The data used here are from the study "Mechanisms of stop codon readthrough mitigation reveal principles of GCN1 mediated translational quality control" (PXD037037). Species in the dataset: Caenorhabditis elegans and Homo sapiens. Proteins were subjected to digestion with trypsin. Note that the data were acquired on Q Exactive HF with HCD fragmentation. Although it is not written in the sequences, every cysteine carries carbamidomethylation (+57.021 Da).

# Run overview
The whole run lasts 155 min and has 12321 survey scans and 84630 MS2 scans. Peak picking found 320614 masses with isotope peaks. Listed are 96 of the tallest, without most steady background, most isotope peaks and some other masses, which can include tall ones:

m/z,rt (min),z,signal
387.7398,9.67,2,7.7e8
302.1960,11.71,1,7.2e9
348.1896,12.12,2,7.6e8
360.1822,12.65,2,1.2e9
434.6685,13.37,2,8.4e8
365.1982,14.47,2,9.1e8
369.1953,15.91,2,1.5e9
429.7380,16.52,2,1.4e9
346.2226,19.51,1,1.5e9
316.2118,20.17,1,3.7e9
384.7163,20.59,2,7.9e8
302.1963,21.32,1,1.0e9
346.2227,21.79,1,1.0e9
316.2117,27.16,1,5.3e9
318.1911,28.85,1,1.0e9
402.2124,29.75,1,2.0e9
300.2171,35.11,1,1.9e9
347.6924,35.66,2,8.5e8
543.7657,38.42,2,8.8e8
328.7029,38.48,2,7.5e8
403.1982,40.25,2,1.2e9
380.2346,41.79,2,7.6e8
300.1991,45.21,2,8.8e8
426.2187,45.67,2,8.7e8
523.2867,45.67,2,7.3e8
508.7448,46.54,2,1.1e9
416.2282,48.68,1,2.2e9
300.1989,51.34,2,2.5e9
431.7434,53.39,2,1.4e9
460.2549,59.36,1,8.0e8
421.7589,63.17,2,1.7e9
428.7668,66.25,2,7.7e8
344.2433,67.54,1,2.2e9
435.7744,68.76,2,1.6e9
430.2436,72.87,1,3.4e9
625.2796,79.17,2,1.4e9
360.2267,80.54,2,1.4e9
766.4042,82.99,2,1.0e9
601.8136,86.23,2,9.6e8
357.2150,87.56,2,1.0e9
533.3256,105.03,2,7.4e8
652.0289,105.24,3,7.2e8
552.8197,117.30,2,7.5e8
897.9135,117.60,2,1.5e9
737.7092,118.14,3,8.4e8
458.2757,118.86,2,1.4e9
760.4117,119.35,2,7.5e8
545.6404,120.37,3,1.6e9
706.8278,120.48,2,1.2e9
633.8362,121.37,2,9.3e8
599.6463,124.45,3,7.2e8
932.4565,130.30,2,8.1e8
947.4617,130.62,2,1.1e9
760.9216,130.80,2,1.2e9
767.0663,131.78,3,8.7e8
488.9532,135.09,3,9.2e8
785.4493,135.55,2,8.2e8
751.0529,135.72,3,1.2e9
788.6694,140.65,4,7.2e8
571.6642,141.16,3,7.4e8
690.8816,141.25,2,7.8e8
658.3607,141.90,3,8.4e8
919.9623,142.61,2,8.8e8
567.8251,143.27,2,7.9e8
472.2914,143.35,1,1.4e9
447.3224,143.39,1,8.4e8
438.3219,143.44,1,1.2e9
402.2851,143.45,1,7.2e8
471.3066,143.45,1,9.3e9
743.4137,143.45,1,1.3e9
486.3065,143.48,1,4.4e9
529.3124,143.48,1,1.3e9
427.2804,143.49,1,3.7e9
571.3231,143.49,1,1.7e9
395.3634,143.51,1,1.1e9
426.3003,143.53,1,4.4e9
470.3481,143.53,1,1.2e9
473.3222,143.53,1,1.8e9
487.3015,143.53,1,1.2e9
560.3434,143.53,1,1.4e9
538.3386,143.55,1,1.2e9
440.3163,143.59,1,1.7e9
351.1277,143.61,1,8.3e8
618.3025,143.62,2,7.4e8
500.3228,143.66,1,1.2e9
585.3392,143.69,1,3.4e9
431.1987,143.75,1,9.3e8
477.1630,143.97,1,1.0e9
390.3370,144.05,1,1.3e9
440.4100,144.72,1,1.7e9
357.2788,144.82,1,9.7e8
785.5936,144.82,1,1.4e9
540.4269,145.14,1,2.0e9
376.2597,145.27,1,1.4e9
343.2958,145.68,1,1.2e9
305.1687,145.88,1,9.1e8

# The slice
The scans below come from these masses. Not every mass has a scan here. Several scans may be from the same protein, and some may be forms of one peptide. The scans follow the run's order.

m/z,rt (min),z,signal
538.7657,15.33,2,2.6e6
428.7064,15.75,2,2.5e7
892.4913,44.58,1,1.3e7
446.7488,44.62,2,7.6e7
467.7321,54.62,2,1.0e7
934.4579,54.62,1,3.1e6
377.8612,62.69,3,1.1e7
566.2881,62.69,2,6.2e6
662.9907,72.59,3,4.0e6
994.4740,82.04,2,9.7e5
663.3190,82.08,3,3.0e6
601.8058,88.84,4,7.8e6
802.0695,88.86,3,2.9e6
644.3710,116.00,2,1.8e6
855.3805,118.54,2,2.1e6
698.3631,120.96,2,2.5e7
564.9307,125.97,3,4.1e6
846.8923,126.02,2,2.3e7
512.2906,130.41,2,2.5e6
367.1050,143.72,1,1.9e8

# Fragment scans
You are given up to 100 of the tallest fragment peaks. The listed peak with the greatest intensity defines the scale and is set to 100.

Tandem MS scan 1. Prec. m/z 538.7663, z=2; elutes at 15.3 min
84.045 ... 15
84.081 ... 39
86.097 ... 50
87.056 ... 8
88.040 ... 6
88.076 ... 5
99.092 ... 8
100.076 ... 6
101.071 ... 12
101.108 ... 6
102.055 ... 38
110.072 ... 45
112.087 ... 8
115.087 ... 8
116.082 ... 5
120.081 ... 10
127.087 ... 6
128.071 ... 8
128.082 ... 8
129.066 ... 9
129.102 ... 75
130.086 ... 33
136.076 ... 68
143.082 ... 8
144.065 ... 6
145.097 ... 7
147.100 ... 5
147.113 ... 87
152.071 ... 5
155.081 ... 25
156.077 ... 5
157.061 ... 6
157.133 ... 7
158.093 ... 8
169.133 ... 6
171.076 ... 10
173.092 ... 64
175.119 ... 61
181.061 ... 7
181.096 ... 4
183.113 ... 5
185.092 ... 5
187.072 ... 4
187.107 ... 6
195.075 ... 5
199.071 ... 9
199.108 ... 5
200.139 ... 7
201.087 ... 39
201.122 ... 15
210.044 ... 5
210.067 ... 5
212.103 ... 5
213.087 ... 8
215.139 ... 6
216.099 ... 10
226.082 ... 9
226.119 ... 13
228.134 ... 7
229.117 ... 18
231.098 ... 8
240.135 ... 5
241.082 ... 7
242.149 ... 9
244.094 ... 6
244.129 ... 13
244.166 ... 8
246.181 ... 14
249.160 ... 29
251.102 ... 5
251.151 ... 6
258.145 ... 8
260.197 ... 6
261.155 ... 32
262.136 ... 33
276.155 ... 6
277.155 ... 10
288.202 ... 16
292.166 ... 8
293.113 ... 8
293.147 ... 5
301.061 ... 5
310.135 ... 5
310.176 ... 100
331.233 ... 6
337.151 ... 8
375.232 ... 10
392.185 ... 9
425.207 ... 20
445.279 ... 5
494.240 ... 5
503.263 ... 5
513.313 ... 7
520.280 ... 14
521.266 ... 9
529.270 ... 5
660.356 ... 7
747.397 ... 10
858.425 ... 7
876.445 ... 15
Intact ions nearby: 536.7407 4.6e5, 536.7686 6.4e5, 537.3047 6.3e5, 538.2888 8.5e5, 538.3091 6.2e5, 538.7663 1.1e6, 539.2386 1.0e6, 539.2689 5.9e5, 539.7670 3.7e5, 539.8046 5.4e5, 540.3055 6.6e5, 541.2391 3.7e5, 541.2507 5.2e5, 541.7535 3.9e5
What it could be:
- AEESSQNALK - 0.99
Source protein: Chromo domain-containing protein (cec-7, Q9XWW0)
Peak labels: 84.045 -> imm. E-18, 84.081 -> imm. K-17, 86.097 -> imm. L/I, 87.056 -> imm. N, 101.071 -> imm. Q, 101.108 -> imm. K, 102.055 -> imm. E, 129.102 -> y1-18, 130.086 -> y1-17, 147.113 -> y1, 173.092 -> a2, 201.087 -> b2, 260.197 -> y2, 331.233 -> y3, 445.279 -> y4, 494.240 -> y9-18(2+), 660.356 -> y6, 747.397 -> y7, 858.425 -> y8-18, 876.445 -> y8

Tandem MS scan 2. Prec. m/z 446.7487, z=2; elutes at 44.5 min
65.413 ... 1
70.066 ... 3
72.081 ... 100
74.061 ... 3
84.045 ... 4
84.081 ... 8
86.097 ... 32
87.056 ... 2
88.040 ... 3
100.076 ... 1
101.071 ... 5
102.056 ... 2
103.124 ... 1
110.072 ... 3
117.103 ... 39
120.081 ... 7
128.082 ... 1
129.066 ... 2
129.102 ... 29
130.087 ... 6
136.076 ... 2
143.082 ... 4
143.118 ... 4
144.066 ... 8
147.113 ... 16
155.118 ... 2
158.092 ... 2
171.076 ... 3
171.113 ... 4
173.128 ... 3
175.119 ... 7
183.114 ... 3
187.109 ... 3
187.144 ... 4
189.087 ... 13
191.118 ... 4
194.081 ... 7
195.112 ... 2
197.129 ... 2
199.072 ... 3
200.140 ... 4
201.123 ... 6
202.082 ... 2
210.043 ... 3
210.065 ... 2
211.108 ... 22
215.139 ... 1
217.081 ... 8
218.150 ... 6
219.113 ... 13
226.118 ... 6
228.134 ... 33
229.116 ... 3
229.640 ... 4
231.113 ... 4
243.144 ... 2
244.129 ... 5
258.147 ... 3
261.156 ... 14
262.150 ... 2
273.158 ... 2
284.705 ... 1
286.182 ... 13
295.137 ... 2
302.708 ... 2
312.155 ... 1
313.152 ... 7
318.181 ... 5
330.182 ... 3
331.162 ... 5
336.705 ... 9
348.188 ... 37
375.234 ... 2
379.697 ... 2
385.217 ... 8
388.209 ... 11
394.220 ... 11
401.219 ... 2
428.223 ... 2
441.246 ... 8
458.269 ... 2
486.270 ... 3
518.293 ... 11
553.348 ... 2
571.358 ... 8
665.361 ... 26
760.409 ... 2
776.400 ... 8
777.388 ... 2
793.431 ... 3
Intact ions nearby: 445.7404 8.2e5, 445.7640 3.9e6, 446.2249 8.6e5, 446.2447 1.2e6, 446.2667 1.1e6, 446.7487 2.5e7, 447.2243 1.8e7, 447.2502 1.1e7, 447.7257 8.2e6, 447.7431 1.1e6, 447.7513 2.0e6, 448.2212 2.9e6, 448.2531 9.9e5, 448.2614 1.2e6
What it could be:
- VQFAVSNK - 0.99
Source protein: Protein disulfide-isomerase (pdi-3, G5ED07)
Peak labels: 72.081 -> imm. V, 84.045 -> imm. Q-17, 84.081 -> imm. K-17, 87.056 -> imm. N, 101.071 -> imm. Q, 120.081 -> imm. F, 129.102 -> y1-18, 130.087 -> y1-17, 143.118 -> internal AV-28, 147.113 -> y1, 171.113 -> internal AV, 187.109 -> internal VS, 191.118 -> internal FA-28, 200.140 -> a2, 202.082 -> internal SN, 211.108 -> b2-17, 219.113 -> internal FA, 228.134 -> b2, 243.144 -> y2-18, 244.129 -> y2-17, 258.147 -> internal AVS, 261.156 -> y2, 318.181 -> internal FAV, 331.162 -> y3-17, 348.188 -> y3, 388.209 -> y7-18(2+), 518.293 -> y5, 665.361 -> y6, 776.400 -> y7-17

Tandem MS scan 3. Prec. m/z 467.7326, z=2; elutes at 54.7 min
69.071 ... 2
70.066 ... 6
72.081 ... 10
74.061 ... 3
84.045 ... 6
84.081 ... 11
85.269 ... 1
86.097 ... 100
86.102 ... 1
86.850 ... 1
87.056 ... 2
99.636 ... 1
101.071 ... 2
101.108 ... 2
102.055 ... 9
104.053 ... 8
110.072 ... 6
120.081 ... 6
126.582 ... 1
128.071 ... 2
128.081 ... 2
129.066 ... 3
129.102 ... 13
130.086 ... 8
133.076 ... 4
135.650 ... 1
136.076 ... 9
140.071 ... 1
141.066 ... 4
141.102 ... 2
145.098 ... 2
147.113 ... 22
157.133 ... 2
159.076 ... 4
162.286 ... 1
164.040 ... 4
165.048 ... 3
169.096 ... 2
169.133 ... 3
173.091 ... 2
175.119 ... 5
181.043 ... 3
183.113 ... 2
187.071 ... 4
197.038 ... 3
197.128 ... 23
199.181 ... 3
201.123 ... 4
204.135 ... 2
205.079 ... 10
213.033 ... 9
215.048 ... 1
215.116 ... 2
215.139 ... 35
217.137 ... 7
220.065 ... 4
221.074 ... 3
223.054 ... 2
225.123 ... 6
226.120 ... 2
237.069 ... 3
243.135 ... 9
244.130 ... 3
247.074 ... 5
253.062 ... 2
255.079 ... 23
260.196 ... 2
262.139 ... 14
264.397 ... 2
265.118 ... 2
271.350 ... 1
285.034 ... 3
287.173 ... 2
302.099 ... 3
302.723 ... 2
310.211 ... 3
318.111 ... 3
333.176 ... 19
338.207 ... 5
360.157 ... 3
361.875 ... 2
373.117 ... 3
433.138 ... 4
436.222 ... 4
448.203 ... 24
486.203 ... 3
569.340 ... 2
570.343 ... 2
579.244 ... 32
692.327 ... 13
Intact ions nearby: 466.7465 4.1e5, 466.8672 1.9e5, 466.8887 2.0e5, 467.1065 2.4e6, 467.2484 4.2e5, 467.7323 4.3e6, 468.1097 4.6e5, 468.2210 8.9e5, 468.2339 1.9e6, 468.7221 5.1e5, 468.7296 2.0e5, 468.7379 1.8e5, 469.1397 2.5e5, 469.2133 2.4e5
What it could be:
- ELIMDADK - 0.99
Source protein: Protein disulfide-isomerase (pdi-3, G5ED07)
Peak labels: 84.045 -> imm. E-18, 84.081 -> imm. K-17, 86.097 -> imm. L/I, 101.108 -> imm. K, 102.055 -> a1, 104.053 -> imm. M, 129.102 -> y1-18, 130.086 -> y1-17, 147.113 -> y1, 159.076 -> internal DA-28, 187.071 -> internal DA, 215.139 -> a2, 225.123 -> b2-18, 243.135 -> b2, 244.130 -> y2-18, 247.074 -> internal MD, 262.139 -> y2, 302.099 -> internal DAD, 318.111 -> internal MDA, 333.176 -> y3, 338.207 -> b3-18, 360.157 -> internal IMD, 433.138 -> internal MDAD, 448.203 -> y4, 579.244 -> y5, 692.327 -> y6

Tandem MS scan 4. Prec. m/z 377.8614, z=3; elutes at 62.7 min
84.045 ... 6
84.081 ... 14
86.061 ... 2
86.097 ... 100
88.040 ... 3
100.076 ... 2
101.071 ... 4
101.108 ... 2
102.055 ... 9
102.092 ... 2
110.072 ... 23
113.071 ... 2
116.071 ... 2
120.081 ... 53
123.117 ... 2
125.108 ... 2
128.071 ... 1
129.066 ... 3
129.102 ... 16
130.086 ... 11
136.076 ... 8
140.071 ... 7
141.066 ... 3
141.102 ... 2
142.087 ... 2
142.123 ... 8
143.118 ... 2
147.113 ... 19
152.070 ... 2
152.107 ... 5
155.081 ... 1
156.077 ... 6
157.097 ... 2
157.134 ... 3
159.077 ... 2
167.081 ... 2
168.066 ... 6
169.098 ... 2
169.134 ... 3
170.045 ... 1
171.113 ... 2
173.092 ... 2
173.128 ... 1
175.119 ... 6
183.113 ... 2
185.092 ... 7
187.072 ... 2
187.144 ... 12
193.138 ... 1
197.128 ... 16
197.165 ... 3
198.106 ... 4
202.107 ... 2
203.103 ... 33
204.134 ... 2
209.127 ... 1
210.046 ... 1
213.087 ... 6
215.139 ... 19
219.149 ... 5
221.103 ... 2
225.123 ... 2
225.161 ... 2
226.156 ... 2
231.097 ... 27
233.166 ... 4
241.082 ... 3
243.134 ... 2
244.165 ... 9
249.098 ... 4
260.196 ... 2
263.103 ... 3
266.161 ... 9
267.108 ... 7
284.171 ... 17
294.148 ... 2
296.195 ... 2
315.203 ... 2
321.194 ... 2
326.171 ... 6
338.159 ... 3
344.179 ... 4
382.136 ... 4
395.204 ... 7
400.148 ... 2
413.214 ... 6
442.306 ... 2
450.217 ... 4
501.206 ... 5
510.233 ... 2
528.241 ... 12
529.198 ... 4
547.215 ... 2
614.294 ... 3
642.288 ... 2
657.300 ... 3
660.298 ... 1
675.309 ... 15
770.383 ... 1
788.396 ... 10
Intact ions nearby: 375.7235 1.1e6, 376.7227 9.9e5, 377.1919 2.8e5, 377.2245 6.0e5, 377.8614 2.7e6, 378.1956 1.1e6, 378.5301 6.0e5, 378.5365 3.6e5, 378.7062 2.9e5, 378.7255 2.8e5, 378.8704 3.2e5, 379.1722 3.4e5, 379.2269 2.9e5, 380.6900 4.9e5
What it could be:
- LTELFDEHK - 0.99
Source protein: Acyltransferase (CELE_Y53G8B.2, Q9N4S3)
Peak labels: 84.045 -> imm. E-18, 84.081 -> imm. K-17, 86.097 -> imm. L/I, 88.040 -> imm. D, 101.108 -> imm. K, 102.055 -> imm. E, 110.072 -> imm. H, 120.081 -> imm. F, 129.102 -> y1-18, 130.086 -> y1-17, 147.113 -> y1, 187.144 -> a2, 197.128 -> b2-18, 198.106 -> y3-18(2+), 203.103 -> internal TE-28, 213.087 -> internal TE-18, 215.139 -> b2, 225.123 -> internal EL-18, 231.097 -> internal TE, 243.134 -> internal EL, 249.098 -> internal EH-18, 263.103 -> internal FD, 266.161 -> y2-18, 267.108 -> internal EH, 284.171 -> y2, 326.171 -> b3-18, 338.159 -> y5(2+), 344.179 -> b3, 382.136 -> internal DEH, 395.204 -> y3-18, 413.214 -> y3, 450.217 -> y7-18(2+), 510.233 -> y4-18, 528.241 -> y4, 657.300 -> y5-18, 675.309 -> y5, 770.383 -> y6-18, 788.396 -> y6

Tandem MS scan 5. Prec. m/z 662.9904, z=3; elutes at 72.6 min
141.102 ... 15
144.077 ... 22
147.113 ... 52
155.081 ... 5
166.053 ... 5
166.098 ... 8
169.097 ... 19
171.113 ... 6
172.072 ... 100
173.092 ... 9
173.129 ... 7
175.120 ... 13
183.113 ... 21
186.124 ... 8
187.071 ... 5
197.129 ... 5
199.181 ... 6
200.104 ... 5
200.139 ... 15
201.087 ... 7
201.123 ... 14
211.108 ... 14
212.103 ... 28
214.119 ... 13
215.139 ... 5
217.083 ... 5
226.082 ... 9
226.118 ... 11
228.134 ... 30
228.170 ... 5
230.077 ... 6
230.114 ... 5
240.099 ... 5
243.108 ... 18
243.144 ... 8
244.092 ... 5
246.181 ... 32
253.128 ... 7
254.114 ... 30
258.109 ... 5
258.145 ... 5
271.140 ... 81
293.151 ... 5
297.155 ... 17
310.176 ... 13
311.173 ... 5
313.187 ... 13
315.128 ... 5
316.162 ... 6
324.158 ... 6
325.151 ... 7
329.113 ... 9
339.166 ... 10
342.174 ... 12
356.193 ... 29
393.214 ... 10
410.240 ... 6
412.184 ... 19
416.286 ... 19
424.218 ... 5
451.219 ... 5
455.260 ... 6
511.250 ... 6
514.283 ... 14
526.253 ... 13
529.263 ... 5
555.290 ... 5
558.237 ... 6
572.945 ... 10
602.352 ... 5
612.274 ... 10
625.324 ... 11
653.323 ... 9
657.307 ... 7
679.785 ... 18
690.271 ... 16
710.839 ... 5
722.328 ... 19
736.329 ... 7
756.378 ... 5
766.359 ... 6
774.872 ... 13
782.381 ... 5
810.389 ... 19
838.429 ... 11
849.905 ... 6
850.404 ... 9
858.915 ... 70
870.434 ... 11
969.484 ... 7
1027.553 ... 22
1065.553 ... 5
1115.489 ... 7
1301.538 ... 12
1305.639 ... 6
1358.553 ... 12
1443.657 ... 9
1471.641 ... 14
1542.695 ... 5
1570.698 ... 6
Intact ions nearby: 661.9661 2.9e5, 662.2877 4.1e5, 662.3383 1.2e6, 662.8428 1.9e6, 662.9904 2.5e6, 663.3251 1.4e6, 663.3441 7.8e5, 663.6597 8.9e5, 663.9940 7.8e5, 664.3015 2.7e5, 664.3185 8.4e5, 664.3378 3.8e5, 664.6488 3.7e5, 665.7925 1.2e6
What it could be:
- NGVPAQDYDGPRDADGIVK - 0.99
Source protein: Protein disulfide-isomerase (pdi-3, G5ED07)
Peak labels: 141.102 -> internal PA-28, 144.077 -> a2, 147.113 -> y1, 155.081 -> internal GP, 169.097 -> internal PA, 171.113 -> internal GI, 172.072 -> b2, 187.071 -> internal DA, 197.129 -> internal VP, 200.104 -> internal AQ, 228.170 -> y2-18, 243.144 -> a3, 244.092 -> internal QD, 246.181 -> y2, 253.128 -> b3-18, 254.114 -> b3-17, 271.140 -> b3, 297.155 -> internal PAQ, 315.128 -> internal AQD, 412.184 -> internal PAQD, 416.286 -> y4, 514.283 -> y10(2+), 572.945 -> y16(3+), 602.352 -> y6, 612.274 -> internal PRDADG, 653.323 -> y12(2+), 690.271 -> internal PAQDYD, 710.839 -> y13(2+), 766.359 -> y14-17(2+), 774.872 -> y14(2+), 810.389 -> y15(2+), 849.905 -> y16-18(2+), 850.404 -> y16-17(2+), 858.915 -> y16(2+), 1027.553 -> y10, 1305.639 -> y12

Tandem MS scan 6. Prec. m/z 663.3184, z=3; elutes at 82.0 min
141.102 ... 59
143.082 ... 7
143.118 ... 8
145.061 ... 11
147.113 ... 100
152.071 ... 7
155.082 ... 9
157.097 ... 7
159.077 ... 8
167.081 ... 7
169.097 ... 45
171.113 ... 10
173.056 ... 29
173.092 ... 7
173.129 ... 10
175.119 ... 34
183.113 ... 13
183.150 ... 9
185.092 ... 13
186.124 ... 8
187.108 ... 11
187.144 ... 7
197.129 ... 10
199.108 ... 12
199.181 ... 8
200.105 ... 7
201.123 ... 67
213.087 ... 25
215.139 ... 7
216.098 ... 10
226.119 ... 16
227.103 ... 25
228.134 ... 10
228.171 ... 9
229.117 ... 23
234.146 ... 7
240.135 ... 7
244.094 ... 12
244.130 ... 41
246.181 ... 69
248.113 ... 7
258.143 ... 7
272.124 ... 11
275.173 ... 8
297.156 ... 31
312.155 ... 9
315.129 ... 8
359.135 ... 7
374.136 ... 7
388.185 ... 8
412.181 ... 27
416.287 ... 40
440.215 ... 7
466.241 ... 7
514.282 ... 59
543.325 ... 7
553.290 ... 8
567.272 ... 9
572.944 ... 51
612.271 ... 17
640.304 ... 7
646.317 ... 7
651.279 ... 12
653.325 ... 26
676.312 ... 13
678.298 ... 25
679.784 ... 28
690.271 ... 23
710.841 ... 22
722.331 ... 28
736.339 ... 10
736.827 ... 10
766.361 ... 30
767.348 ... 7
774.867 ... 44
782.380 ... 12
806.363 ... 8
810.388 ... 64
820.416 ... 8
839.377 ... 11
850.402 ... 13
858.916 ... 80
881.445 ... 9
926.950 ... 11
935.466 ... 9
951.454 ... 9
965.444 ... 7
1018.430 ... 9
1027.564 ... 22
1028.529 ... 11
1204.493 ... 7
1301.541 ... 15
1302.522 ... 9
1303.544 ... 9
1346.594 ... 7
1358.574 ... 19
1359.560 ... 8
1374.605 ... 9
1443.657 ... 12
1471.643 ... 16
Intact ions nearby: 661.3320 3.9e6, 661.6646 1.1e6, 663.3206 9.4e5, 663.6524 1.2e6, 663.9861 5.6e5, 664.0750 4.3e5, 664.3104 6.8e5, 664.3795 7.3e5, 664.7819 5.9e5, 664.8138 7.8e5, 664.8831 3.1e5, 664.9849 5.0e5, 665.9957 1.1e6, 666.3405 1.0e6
Against scan 5, this peptide measures about 0.98 Da heavier. Recurring here: that scan's y10, y10(2+), y12(2+), y13(2+), y14(2+), y15(2+), y16(2+) and y16(3+). Moved by the same mass: scan 5's b2 to 173.056, b3 to 272.124.
What it could be:
- N[+0.9840]GVPAQDYDGPRDADGIVK - 0.98
Source protein: Protein disulfide-isomerase (pdi-3, G5ED07)
Peak labels: 145.061 -> a2, 147.113 -> y1, 173.056 -> b2, 228.171 -> y2-18, 244.094 -> internal ADG, 244.130 -> a3, 246.181 -> y2, 272.124 -> b3, 297.156 -> internal PAQ, 315.129 -> internal AQD, 412.181 -> internal PAQD, 416.287 -> y4, 440.215 -> b5, 514.282 -> y10(2+), 572.944 -> y16(3+), 612.271 -> internal PRDADG, 653.325 -> y12(2+), 690.271 -> internal PAQDYD, 710.841 -> y13(2+), 766.361 -> y14-17(2+), 774.867 -> y14(2+), 810.388 -> y15(2+), 850.402 -> y16-17(2+), 858.916 -> y16(2+), 1027.564 -> y10

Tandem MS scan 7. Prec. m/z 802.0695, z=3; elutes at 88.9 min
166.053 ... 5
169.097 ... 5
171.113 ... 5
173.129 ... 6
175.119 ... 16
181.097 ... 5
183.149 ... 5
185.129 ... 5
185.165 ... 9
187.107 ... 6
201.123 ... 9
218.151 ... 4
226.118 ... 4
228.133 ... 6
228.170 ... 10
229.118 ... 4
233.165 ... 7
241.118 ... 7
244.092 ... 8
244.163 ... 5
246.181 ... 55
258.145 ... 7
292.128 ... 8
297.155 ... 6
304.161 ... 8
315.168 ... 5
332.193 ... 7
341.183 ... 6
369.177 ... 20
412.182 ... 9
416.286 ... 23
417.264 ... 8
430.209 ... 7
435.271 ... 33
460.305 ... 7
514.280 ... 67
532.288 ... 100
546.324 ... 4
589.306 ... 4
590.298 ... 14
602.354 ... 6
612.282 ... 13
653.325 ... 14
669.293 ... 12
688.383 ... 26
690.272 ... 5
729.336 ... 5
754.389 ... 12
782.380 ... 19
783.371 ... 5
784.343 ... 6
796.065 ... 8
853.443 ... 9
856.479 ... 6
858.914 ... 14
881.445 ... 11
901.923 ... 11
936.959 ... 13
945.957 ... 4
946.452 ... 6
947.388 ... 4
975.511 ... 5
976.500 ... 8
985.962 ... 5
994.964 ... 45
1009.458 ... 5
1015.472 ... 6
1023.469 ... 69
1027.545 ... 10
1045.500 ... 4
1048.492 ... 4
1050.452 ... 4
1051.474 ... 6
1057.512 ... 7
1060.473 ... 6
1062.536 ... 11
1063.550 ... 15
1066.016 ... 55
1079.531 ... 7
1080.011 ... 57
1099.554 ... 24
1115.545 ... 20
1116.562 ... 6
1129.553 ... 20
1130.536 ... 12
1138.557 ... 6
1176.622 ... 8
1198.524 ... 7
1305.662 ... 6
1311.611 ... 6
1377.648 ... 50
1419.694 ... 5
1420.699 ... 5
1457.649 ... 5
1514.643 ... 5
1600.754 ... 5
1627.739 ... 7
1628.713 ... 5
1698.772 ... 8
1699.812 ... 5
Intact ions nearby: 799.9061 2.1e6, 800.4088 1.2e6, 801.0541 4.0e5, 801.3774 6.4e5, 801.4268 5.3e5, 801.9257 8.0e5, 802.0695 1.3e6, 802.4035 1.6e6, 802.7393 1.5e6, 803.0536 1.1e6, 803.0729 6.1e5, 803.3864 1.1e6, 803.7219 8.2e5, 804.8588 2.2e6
Compared with scan 6, the neutral mass is about 416.25 Da heavier. Recurring here: that scan's y2, y4, y10, y10(2+), y12(2+) and y16(2+). Moved by the same mass: that scan's b2 to 589.306 (b5 here), b3 to 688.383 (b6 here), b5 to 856.479 (b8 here).
What it could be:
- IFRN[+0.9840]GVPAQDYDGPRDADGIVK - 0.99
Source protein: Protein disulfide-isomerase (pdi-3, G5ED07)
Peak labels: 169.097 -> internal PA, 171.113 -> internal GI, 228.170 -> y2-18, 233.165 -> a2, 244.092 -> internal QD, 246.181 -> y2, 297.155 -> internal PAQ, 369.177 -> internal N[+0.9840]GVP, 412.182 -> internal PAQD, 416.286 -> y4, 417.264 -> b3, 514.280 -> y10(2+), 532.288 -> b4, 589.306 -> b5, 602.354 -> y6, 653.325 -> y12(2+), 688.383 -> b6, 690.272 -> internal PAQDYD, 796.065 -> parent-18(3+), 856.479 -> b8, 858.914 -> y16(2+), 901.923 -> b16(2+), 936.959 -> y18(2+), 985.962 -> b18-18(2+), 994.964 -> b18(2+), 1023.469 -> b19(2+), 1027.545 -> y10, 1080.011 -> b20(2+), 1099.554 -> b10, 1129.553 -> b21(2+), 1305.662 -> y12, 1377.648 -> b12, 1699.812 -> y16-17

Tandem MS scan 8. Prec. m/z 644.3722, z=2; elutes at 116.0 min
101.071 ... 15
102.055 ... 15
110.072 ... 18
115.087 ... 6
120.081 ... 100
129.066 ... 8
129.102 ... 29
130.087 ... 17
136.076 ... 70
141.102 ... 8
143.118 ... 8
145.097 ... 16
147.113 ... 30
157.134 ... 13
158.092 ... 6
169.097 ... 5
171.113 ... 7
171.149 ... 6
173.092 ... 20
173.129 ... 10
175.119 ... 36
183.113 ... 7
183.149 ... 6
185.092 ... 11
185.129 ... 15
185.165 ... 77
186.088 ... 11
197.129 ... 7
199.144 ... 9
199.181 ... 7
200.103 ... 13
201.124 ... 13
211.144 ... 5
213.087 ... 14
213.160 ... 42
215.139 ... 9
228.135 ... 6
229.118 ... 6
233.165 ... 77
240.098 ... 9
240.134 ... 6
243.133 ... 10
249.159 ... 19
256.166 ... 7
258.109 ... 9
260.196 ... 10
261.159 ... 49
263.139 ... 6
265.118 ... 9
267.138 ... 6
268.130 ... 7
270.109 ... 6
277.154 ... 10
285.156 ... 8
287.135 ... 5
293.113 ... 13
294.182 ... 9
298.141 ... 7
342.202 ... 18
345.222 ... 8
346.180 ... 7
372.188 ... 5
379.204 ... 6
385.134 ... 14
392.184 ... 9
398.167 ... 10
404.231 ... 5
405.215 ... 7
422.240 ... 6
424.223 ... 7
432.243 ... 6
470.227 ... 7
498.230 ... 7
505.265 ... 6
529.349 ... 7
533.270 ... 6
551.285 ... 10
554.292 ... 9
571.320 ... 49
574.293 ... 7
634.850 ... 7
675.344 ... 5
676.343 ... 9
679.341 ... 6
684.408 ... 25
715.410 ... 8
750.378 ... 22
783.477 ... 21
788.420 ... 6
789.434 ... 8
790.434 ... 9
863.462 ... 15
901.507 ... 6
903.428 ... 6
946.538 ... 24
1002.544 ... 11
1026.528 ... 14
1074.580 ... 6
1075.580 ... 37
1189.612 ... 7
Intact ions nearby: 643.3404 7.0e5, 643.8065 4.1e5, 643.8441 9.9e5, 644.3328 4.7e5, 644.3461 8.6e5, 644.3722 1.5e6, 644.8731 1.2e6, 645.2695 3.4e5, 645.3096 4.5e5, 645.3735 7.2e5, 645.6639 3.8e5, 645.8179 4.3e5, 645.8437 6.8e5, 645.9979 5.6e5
What it could be:
- VIEYVIPEAVR - 0.99
Source protein: JmjC domain-containing protein (utx-1, A0A131MBT2)
Peak labels: 102.055 -> imm. E, 136.076 -> imm. Y, 158.092 -> y1-17, 175.119 -> y1, 185.165 -> a2, 213.160 -> b2, 277.154 -> y5-18(2+), 298.141 -> internal PEA, 342.202 -> b3, 345.222 -> y3, 392.184 -> internal EYV, 505.265 -> b4, 554.292 -> y5-17, 571.320 -> y5, 684.408 -> y6, 783.477 -> y7, 946.538 -> y8, 1075.580 -> y9

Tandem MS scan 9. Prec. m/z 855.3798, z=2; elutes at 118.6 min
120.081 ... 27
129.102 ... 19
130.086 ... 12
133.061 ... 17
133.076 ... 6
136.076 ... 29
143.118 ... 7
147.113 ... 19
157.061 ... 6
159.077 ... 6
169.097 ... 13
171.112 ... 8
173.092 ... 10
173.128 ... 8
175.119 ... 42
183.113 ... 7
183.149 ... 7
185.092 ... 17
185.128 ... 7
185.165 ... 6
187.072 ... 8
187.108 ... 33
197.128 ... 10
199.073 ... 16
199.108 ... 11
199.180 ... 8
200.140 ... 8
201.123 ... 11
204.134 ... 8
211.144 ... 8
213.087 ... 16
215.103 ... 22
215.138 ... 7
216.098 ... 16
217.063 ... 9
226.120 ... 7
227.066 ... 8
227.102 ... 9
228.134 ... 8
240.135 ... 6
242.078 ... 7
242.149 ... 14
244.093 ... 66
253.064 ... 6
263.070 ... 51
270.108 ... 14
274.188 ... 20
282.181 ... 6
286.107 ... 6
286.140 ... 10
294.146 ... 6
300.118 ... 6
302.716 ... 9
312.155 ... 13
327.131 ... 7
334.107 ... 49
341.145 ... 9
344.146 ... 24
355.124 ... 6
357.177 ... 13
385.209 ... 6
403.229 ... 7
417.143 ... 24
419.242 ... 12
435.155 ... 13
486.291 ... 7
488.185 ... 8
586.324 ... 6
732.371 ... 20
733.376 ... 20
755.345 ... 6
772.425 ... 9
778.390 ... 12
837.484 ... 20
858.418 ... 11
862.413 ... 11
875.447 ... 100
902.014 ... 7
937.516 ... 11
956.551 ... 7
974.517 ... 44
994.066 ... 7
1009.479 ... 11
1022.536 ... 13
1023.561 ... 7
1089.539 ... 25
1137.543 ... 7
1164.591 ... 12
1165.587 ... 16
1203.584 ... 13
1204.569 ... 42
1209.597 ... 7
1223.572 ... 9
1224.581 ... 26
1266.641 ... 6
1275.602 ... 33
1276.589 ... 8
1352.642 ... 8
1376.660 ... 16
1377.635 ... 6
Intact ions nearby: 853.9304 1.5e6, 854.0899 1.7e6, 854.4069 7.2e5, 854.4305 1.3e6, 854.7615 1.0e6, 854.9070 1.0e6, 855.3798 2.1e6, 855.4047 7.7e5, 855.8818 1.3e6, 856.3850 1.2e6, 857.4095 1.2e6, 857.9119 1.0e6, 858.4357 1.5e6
What it could be:
- M[+15.9949]DATAN[+0.9840]DVPPMFEVR - 0.99
Source protein: Protein disulfide-isomerase (pdi-3, G5ED07)
Peak labels: 120.081 -> imm. F, 175.119 -> y1, 199.073 -> b2-64, 263.070 -> b2, 270.108 -> b3-64, 274.188 -> y2, 312.155 -> internal DVP, 334.107 -> b3, 403.229 -> y3, 417.143 -> b4-18, 435.155 -> b4, 488.185 -> b5-18, 778.390 -> y6, 858.418 -> y7-17, 875.447 -> y7, 974.517 -> y8, 1089.539 -> y9, 1204.569 -> y10, 1275.602 -> y11, 1376.660 -> y12

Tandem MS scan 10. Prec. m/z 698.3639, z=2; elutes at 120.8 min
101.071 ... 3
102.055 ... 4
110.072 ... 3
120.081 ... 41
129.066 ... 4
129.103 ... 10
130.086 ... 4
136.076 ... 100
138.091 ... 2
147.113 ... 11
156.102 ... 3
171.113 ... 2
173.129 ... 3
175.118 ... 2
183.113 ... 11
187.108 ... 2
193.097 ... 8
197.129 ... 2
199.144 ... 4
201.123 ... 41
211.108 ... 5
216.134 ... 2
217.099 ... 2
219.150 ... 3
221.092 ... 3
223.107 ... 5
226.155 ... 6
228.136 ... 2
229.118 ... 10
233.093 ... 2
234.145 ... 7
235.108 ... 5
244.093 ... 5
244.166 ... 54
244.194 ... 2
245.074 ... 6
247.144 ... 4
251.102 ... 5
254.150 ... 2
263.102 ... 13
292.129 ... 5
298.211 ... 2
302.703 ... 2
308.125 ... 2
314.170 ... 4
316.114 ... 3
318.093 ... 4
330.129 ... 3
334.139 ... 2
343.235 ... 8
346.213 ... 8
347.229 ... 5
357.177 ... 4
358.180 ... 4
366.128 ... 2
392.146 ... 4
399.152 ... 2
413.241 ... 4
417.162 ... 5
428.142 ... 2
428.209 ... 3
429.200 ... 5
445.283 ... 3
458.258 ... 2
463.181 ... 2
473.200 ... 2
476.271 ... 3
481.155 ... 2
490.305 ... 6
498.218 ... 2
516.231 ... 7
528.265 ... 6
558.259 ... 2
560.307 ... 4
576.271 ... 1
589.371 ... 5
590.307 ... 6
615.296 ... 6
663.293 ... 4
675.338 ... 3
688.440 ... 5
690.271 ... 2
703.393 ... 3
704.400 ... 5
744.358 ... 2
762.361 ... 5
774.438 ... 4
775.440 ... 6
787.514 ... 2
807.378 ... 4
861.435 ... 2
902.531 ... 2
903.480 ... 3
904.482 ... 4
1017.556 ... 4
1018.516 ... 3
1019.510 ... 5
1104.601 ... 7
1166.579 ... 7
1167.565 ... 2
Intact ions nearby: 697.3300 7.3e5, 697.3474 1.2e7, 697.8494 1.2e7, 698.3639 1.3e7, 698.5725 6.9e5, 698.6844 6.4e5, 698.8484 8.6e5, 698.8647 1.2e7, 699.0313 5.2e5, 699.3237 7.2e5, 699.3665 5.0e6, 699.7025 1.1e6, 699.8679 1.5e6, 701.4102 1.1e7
What it could be:
- AGYSDDVVVFVPK - 0.99
Source protein: Protein disulfide-isomerase (pdi-3, G5ED07)
Peak labels: 101.071 -> a2, 120.081 -> imm. F, 129.066 -> b2, 129.103 -> y1-18, 130.086 -> y1-17, 136.076 -> imm. Y, 147.113 -> y1, 193.097 -> internal GY-28, 197.129 -> internal VP, 199.144 -> internal VV, 219.150 -> internal VF-28, 221.092 -> internal GY, 223.107 -> internal YS-28, 226.155 -> y2-18, 233.093 -> internal YS-18, 244.166 -> y2, 247.144 -> internal VF, 251.102 -> internal YS, 292.129 -> b3, 298.211 -> internal VVV, 308.125 -> internal GYS, 314.170 -> internal DVV, 318.093 -> internal SDD, 330.129 -> internal DDV, 343.235 -> y3, 346.213 -> internal VVF, 366.128 -> internal YSD, 413.241 -> internal DVVV, 417.162 -> internal SDDV, 429.200 -> internal DDVV, 445.283 -> internal VVVF, 481.155 -> internal YSDD, 490.305 -> y4, 589.371 -> y5, 688.440 -> y6, 690.271 -> b7-18, 787.514 -> y7, 902.531 -> y8, 1017.556 -> y9, 1104.601 -> y10
Further peaks fit a co-eluting peptide: EVFDEAINELSK (2+, m/z 697.35): 229.118 -> b2, 234.145 -> y2, 347.229 -> y3, 476.271 -> y4, 774.438 -> y7, 903.480 -> y8

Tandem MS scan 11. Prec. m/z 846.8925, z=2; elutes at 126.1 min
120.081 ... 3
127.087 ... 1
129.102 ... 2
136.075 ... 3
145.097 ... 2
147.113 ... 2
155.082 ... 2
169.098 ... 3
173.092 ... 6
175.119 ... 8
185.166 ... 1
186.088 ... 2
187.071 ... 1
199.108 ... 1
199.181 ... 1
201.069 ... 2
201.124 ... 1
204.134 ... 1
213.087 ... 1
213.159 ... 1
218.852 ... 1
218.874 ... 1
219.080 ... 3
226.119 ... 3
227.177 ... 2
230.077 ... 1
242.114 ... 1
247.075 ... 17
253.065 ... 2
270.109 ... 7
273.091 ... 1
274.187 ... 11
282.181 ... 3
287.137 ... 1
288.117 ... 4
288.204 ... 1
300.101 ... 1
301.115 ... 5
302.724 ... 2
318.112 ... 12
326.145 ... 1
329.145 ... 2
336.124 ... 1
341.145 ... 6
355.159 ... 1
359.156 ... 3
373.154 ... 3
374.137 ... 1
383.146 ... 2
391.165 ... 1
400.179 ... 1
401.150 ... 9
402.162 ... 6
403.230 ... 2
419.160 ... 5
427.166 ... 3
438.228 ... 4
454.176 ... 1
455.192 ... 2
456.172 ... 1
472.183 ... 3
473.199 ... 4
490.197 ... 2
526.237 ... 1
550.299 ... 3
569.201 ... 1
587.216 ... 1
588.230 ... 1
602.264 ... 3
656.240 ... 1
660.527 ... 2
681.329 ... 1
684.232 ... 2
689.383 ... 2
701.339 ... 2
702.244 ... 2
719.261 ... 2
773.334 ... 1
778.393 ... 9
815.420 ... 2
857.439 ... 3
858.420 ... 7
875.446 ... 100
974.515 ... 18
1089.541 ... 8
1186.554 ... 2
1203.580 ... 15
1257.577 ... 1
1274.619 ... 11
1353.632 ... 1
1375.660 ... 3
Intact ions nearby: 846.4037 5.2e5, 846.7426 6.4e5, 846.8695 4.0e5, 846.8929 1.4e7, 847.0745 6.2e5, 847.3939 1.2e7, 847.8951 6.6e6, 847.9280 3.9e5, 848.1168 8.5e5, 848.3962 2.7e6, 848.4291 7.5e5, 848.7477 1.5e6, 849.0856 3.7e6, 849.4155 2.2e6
Relative to scan 9, the neutral mass is about 16.97 Da lighter. Shared peaks include scan 9's y1, y2, y3, y6, y7, y8 and y9.
What it could be:
- MDATANDVPPMFEVR - 0.99
Source protein: Protein disulfide-isomerase (pdi-3, G5ED07)
Peak labels: 120.081 -> imm. F, 145.097 -> internal AT-28, 155.082 -> internal AT-18, 173.092 -> internal AT, 175.119 -> y1, 186.088 -> internal AN, 187.071 -> internal DA, 219.080 -> a2, 230.077 -> internal ND, 247.075 -> b2, 270.109 -> internal DAT-18, 274.187 -> y2, 287.137 -> internal TAN, 288.117 -> internal DAT, 300.101 -> b3-18, 301.115 -> internal AND, 318.112 -> b3, 329.145 -> internal NDV, 359.156 -> internal DATA, 391.165 -> a4, 401.150 -> b4-18, 402.162 -> internal TAND, 403.230 -> y3, 419.160 -> b4, 438.228 -> y7(2+), 472.183 -> b5-18, 490.197 -> b5, 550.299 -> y4, 587.216 -> b6-17, 602.264 -> internal PPMFE, 702.244 -> b7-17, 719.261 -> b7, 778.393 -> y6, 857.439 -> y7-18, 858.420 -> y7-17, 875.446 -> y7, 974.515 -> y8, 1089.541 -> y9, 1186.554 -> y10-17, 1203.580 -> y10, 1274.619 -> y11, 1375.660 -> y12

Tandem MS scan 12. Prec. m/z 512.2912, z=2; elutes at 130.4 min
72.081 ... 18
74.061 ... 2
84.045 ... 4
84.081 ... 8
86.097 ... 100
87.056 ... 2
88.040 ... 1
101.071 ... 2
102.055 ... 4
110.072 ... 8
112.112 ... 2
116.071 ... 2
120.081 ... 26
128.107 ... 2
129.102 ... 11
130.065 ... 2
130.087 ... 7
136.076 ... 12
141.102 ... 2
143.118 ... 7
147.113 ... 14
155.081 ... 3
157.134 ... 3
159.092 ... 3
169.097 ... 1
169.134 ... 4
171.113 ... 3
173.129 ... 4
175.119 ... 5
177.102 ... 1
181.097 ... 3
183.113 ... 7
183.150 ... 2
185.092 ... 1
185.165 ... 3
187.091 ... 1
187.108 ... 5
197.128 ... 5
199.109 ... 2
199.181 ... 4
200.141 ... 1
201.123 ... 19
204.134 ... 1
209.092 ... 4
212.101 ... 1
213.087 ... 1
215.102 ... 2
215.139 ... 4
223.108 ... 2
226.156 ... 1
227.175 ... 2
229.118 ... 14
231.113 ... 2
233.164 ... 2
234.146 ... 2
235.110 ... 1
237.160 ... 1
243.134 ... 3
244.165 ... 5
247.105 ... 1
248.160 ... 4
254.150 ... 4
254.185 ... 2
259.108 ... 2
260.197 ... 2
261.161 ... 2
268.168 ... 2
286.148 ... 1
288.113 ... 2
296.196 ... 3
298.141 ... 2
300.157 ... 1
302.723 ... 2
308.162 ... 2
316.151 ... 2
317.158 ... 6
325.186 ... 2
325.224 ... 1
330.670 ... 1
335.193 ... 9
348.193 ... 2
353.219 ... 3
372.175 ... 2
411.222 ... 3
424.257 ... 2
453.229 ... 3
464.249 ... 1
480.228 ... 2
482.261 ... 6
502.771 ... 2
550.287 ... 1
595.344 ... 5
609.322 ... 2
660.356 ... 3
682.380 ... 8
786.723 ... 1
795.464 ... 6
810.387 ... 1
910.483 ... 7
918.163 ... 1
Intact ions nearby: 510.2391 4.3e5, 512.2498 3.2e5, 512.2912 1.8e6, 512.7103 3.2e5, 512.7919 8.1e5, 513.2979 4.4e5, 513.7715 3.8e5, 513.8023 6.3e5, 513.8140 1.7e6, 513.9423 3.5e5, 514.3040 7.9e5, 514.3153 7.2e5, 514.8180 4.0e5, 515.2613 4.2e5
What it could be:
- LDLSLFSTK - 0.99
Source protein: JmjC domain-containing protein (utx-1, A0A131MBT2)
Peak labels: 74.061 -> imm. T, 84.081 -> imm. K-17, 86.097 -> imm. L/I, 88.040 -> imm. D, 120.081 -> imm. F, 129.102 -> y1-18, 130.087 -> y1-17, 147.113 -> y1, 201.123 -> a2, 229.118 -> b2, 233.164 -> internal LF-28, 235.110 -> internal FS, 248.160 -> y2, 261.161 -> internal LF, 298.141 -> internal DLS-18, 316.151 -> internal DLS, 335.193 -> y3, 348.193 -> internal SLF, 411.222 -> b4-18, 464.249 -> y4-18, 482.261 -> y4, 595.344 -> y5, 682.380 -> y6, 795.464 -> y7, 910.483 -> y8

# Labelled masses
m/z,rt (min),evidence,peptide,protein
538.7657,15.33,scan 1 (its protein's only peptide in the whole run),AEESSQNALK,cec-7 (rests on one peptide)
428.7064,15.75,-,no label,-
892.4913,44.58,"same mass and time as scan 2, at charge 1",VQFAVSNK,pdi-3
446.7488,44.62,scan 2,VQFAVSNK,pdi-3
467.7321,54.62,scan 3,ELIMDADK,pdi-3
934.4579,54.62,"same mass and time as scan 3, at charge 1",ELIMDADK,pdi-3
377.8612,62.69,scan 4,LTELFDEHK,Acyltransferase (Q9N4S3)
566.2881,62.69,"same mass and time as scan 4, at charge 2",LTELFDEHK,Acyltransferase (Q9N4S3)
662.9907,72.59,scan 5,NGVPAQDYDGPRDADGIVK,pdi-3
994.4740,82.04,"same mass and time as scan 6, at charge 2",N[+0.9840]GVPAQDYDGPRDADGIVK,pdi-3
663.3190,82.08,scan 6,N[+0.9840]GVPAQDYDGPRDADGIVK,pdi-3
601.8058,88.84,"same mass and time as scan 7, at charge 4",IFRN[+0.9840]GVPAQDYDGPRDADGIVK,pdi-3
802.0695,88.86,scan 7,IFRN[+0.9840]GVPAQDYDGPRDADGIVK,pdi-3
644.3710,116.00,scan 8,VIEYVIPEAVR,utx-1
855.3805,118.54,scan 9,M[+15.9949]DATAN[+0.9840]DVPPMFEVR,pdi-3
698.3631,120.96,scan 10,AGYSDDVVVFVPK,pdi-3
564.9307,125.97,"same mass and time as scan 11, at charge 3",MDATANDVPPMFEVR,pdi-3
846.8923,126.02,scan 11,MDATANDVPPMFEVR,pdi-3
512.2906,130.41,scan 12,LDLSLFSTK,utx-1
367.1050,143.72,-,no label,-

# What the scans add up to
- Scans 2, 3, 5, 6, 7, 9, 10 and 11: 6 peptides of Protein disulfide-isomerase (pdi-3, G5ED07). These scans cover residues 100-121, 190-202, 286-293, 374-381 and 419-433 of its 488 residues.
- Scans 8 and 12: 2 peptides of JmjC domain-containing protein (utx-1, A0A131MBT2). These scans cover residues 559-569 and 723-731 of its 1146 residues.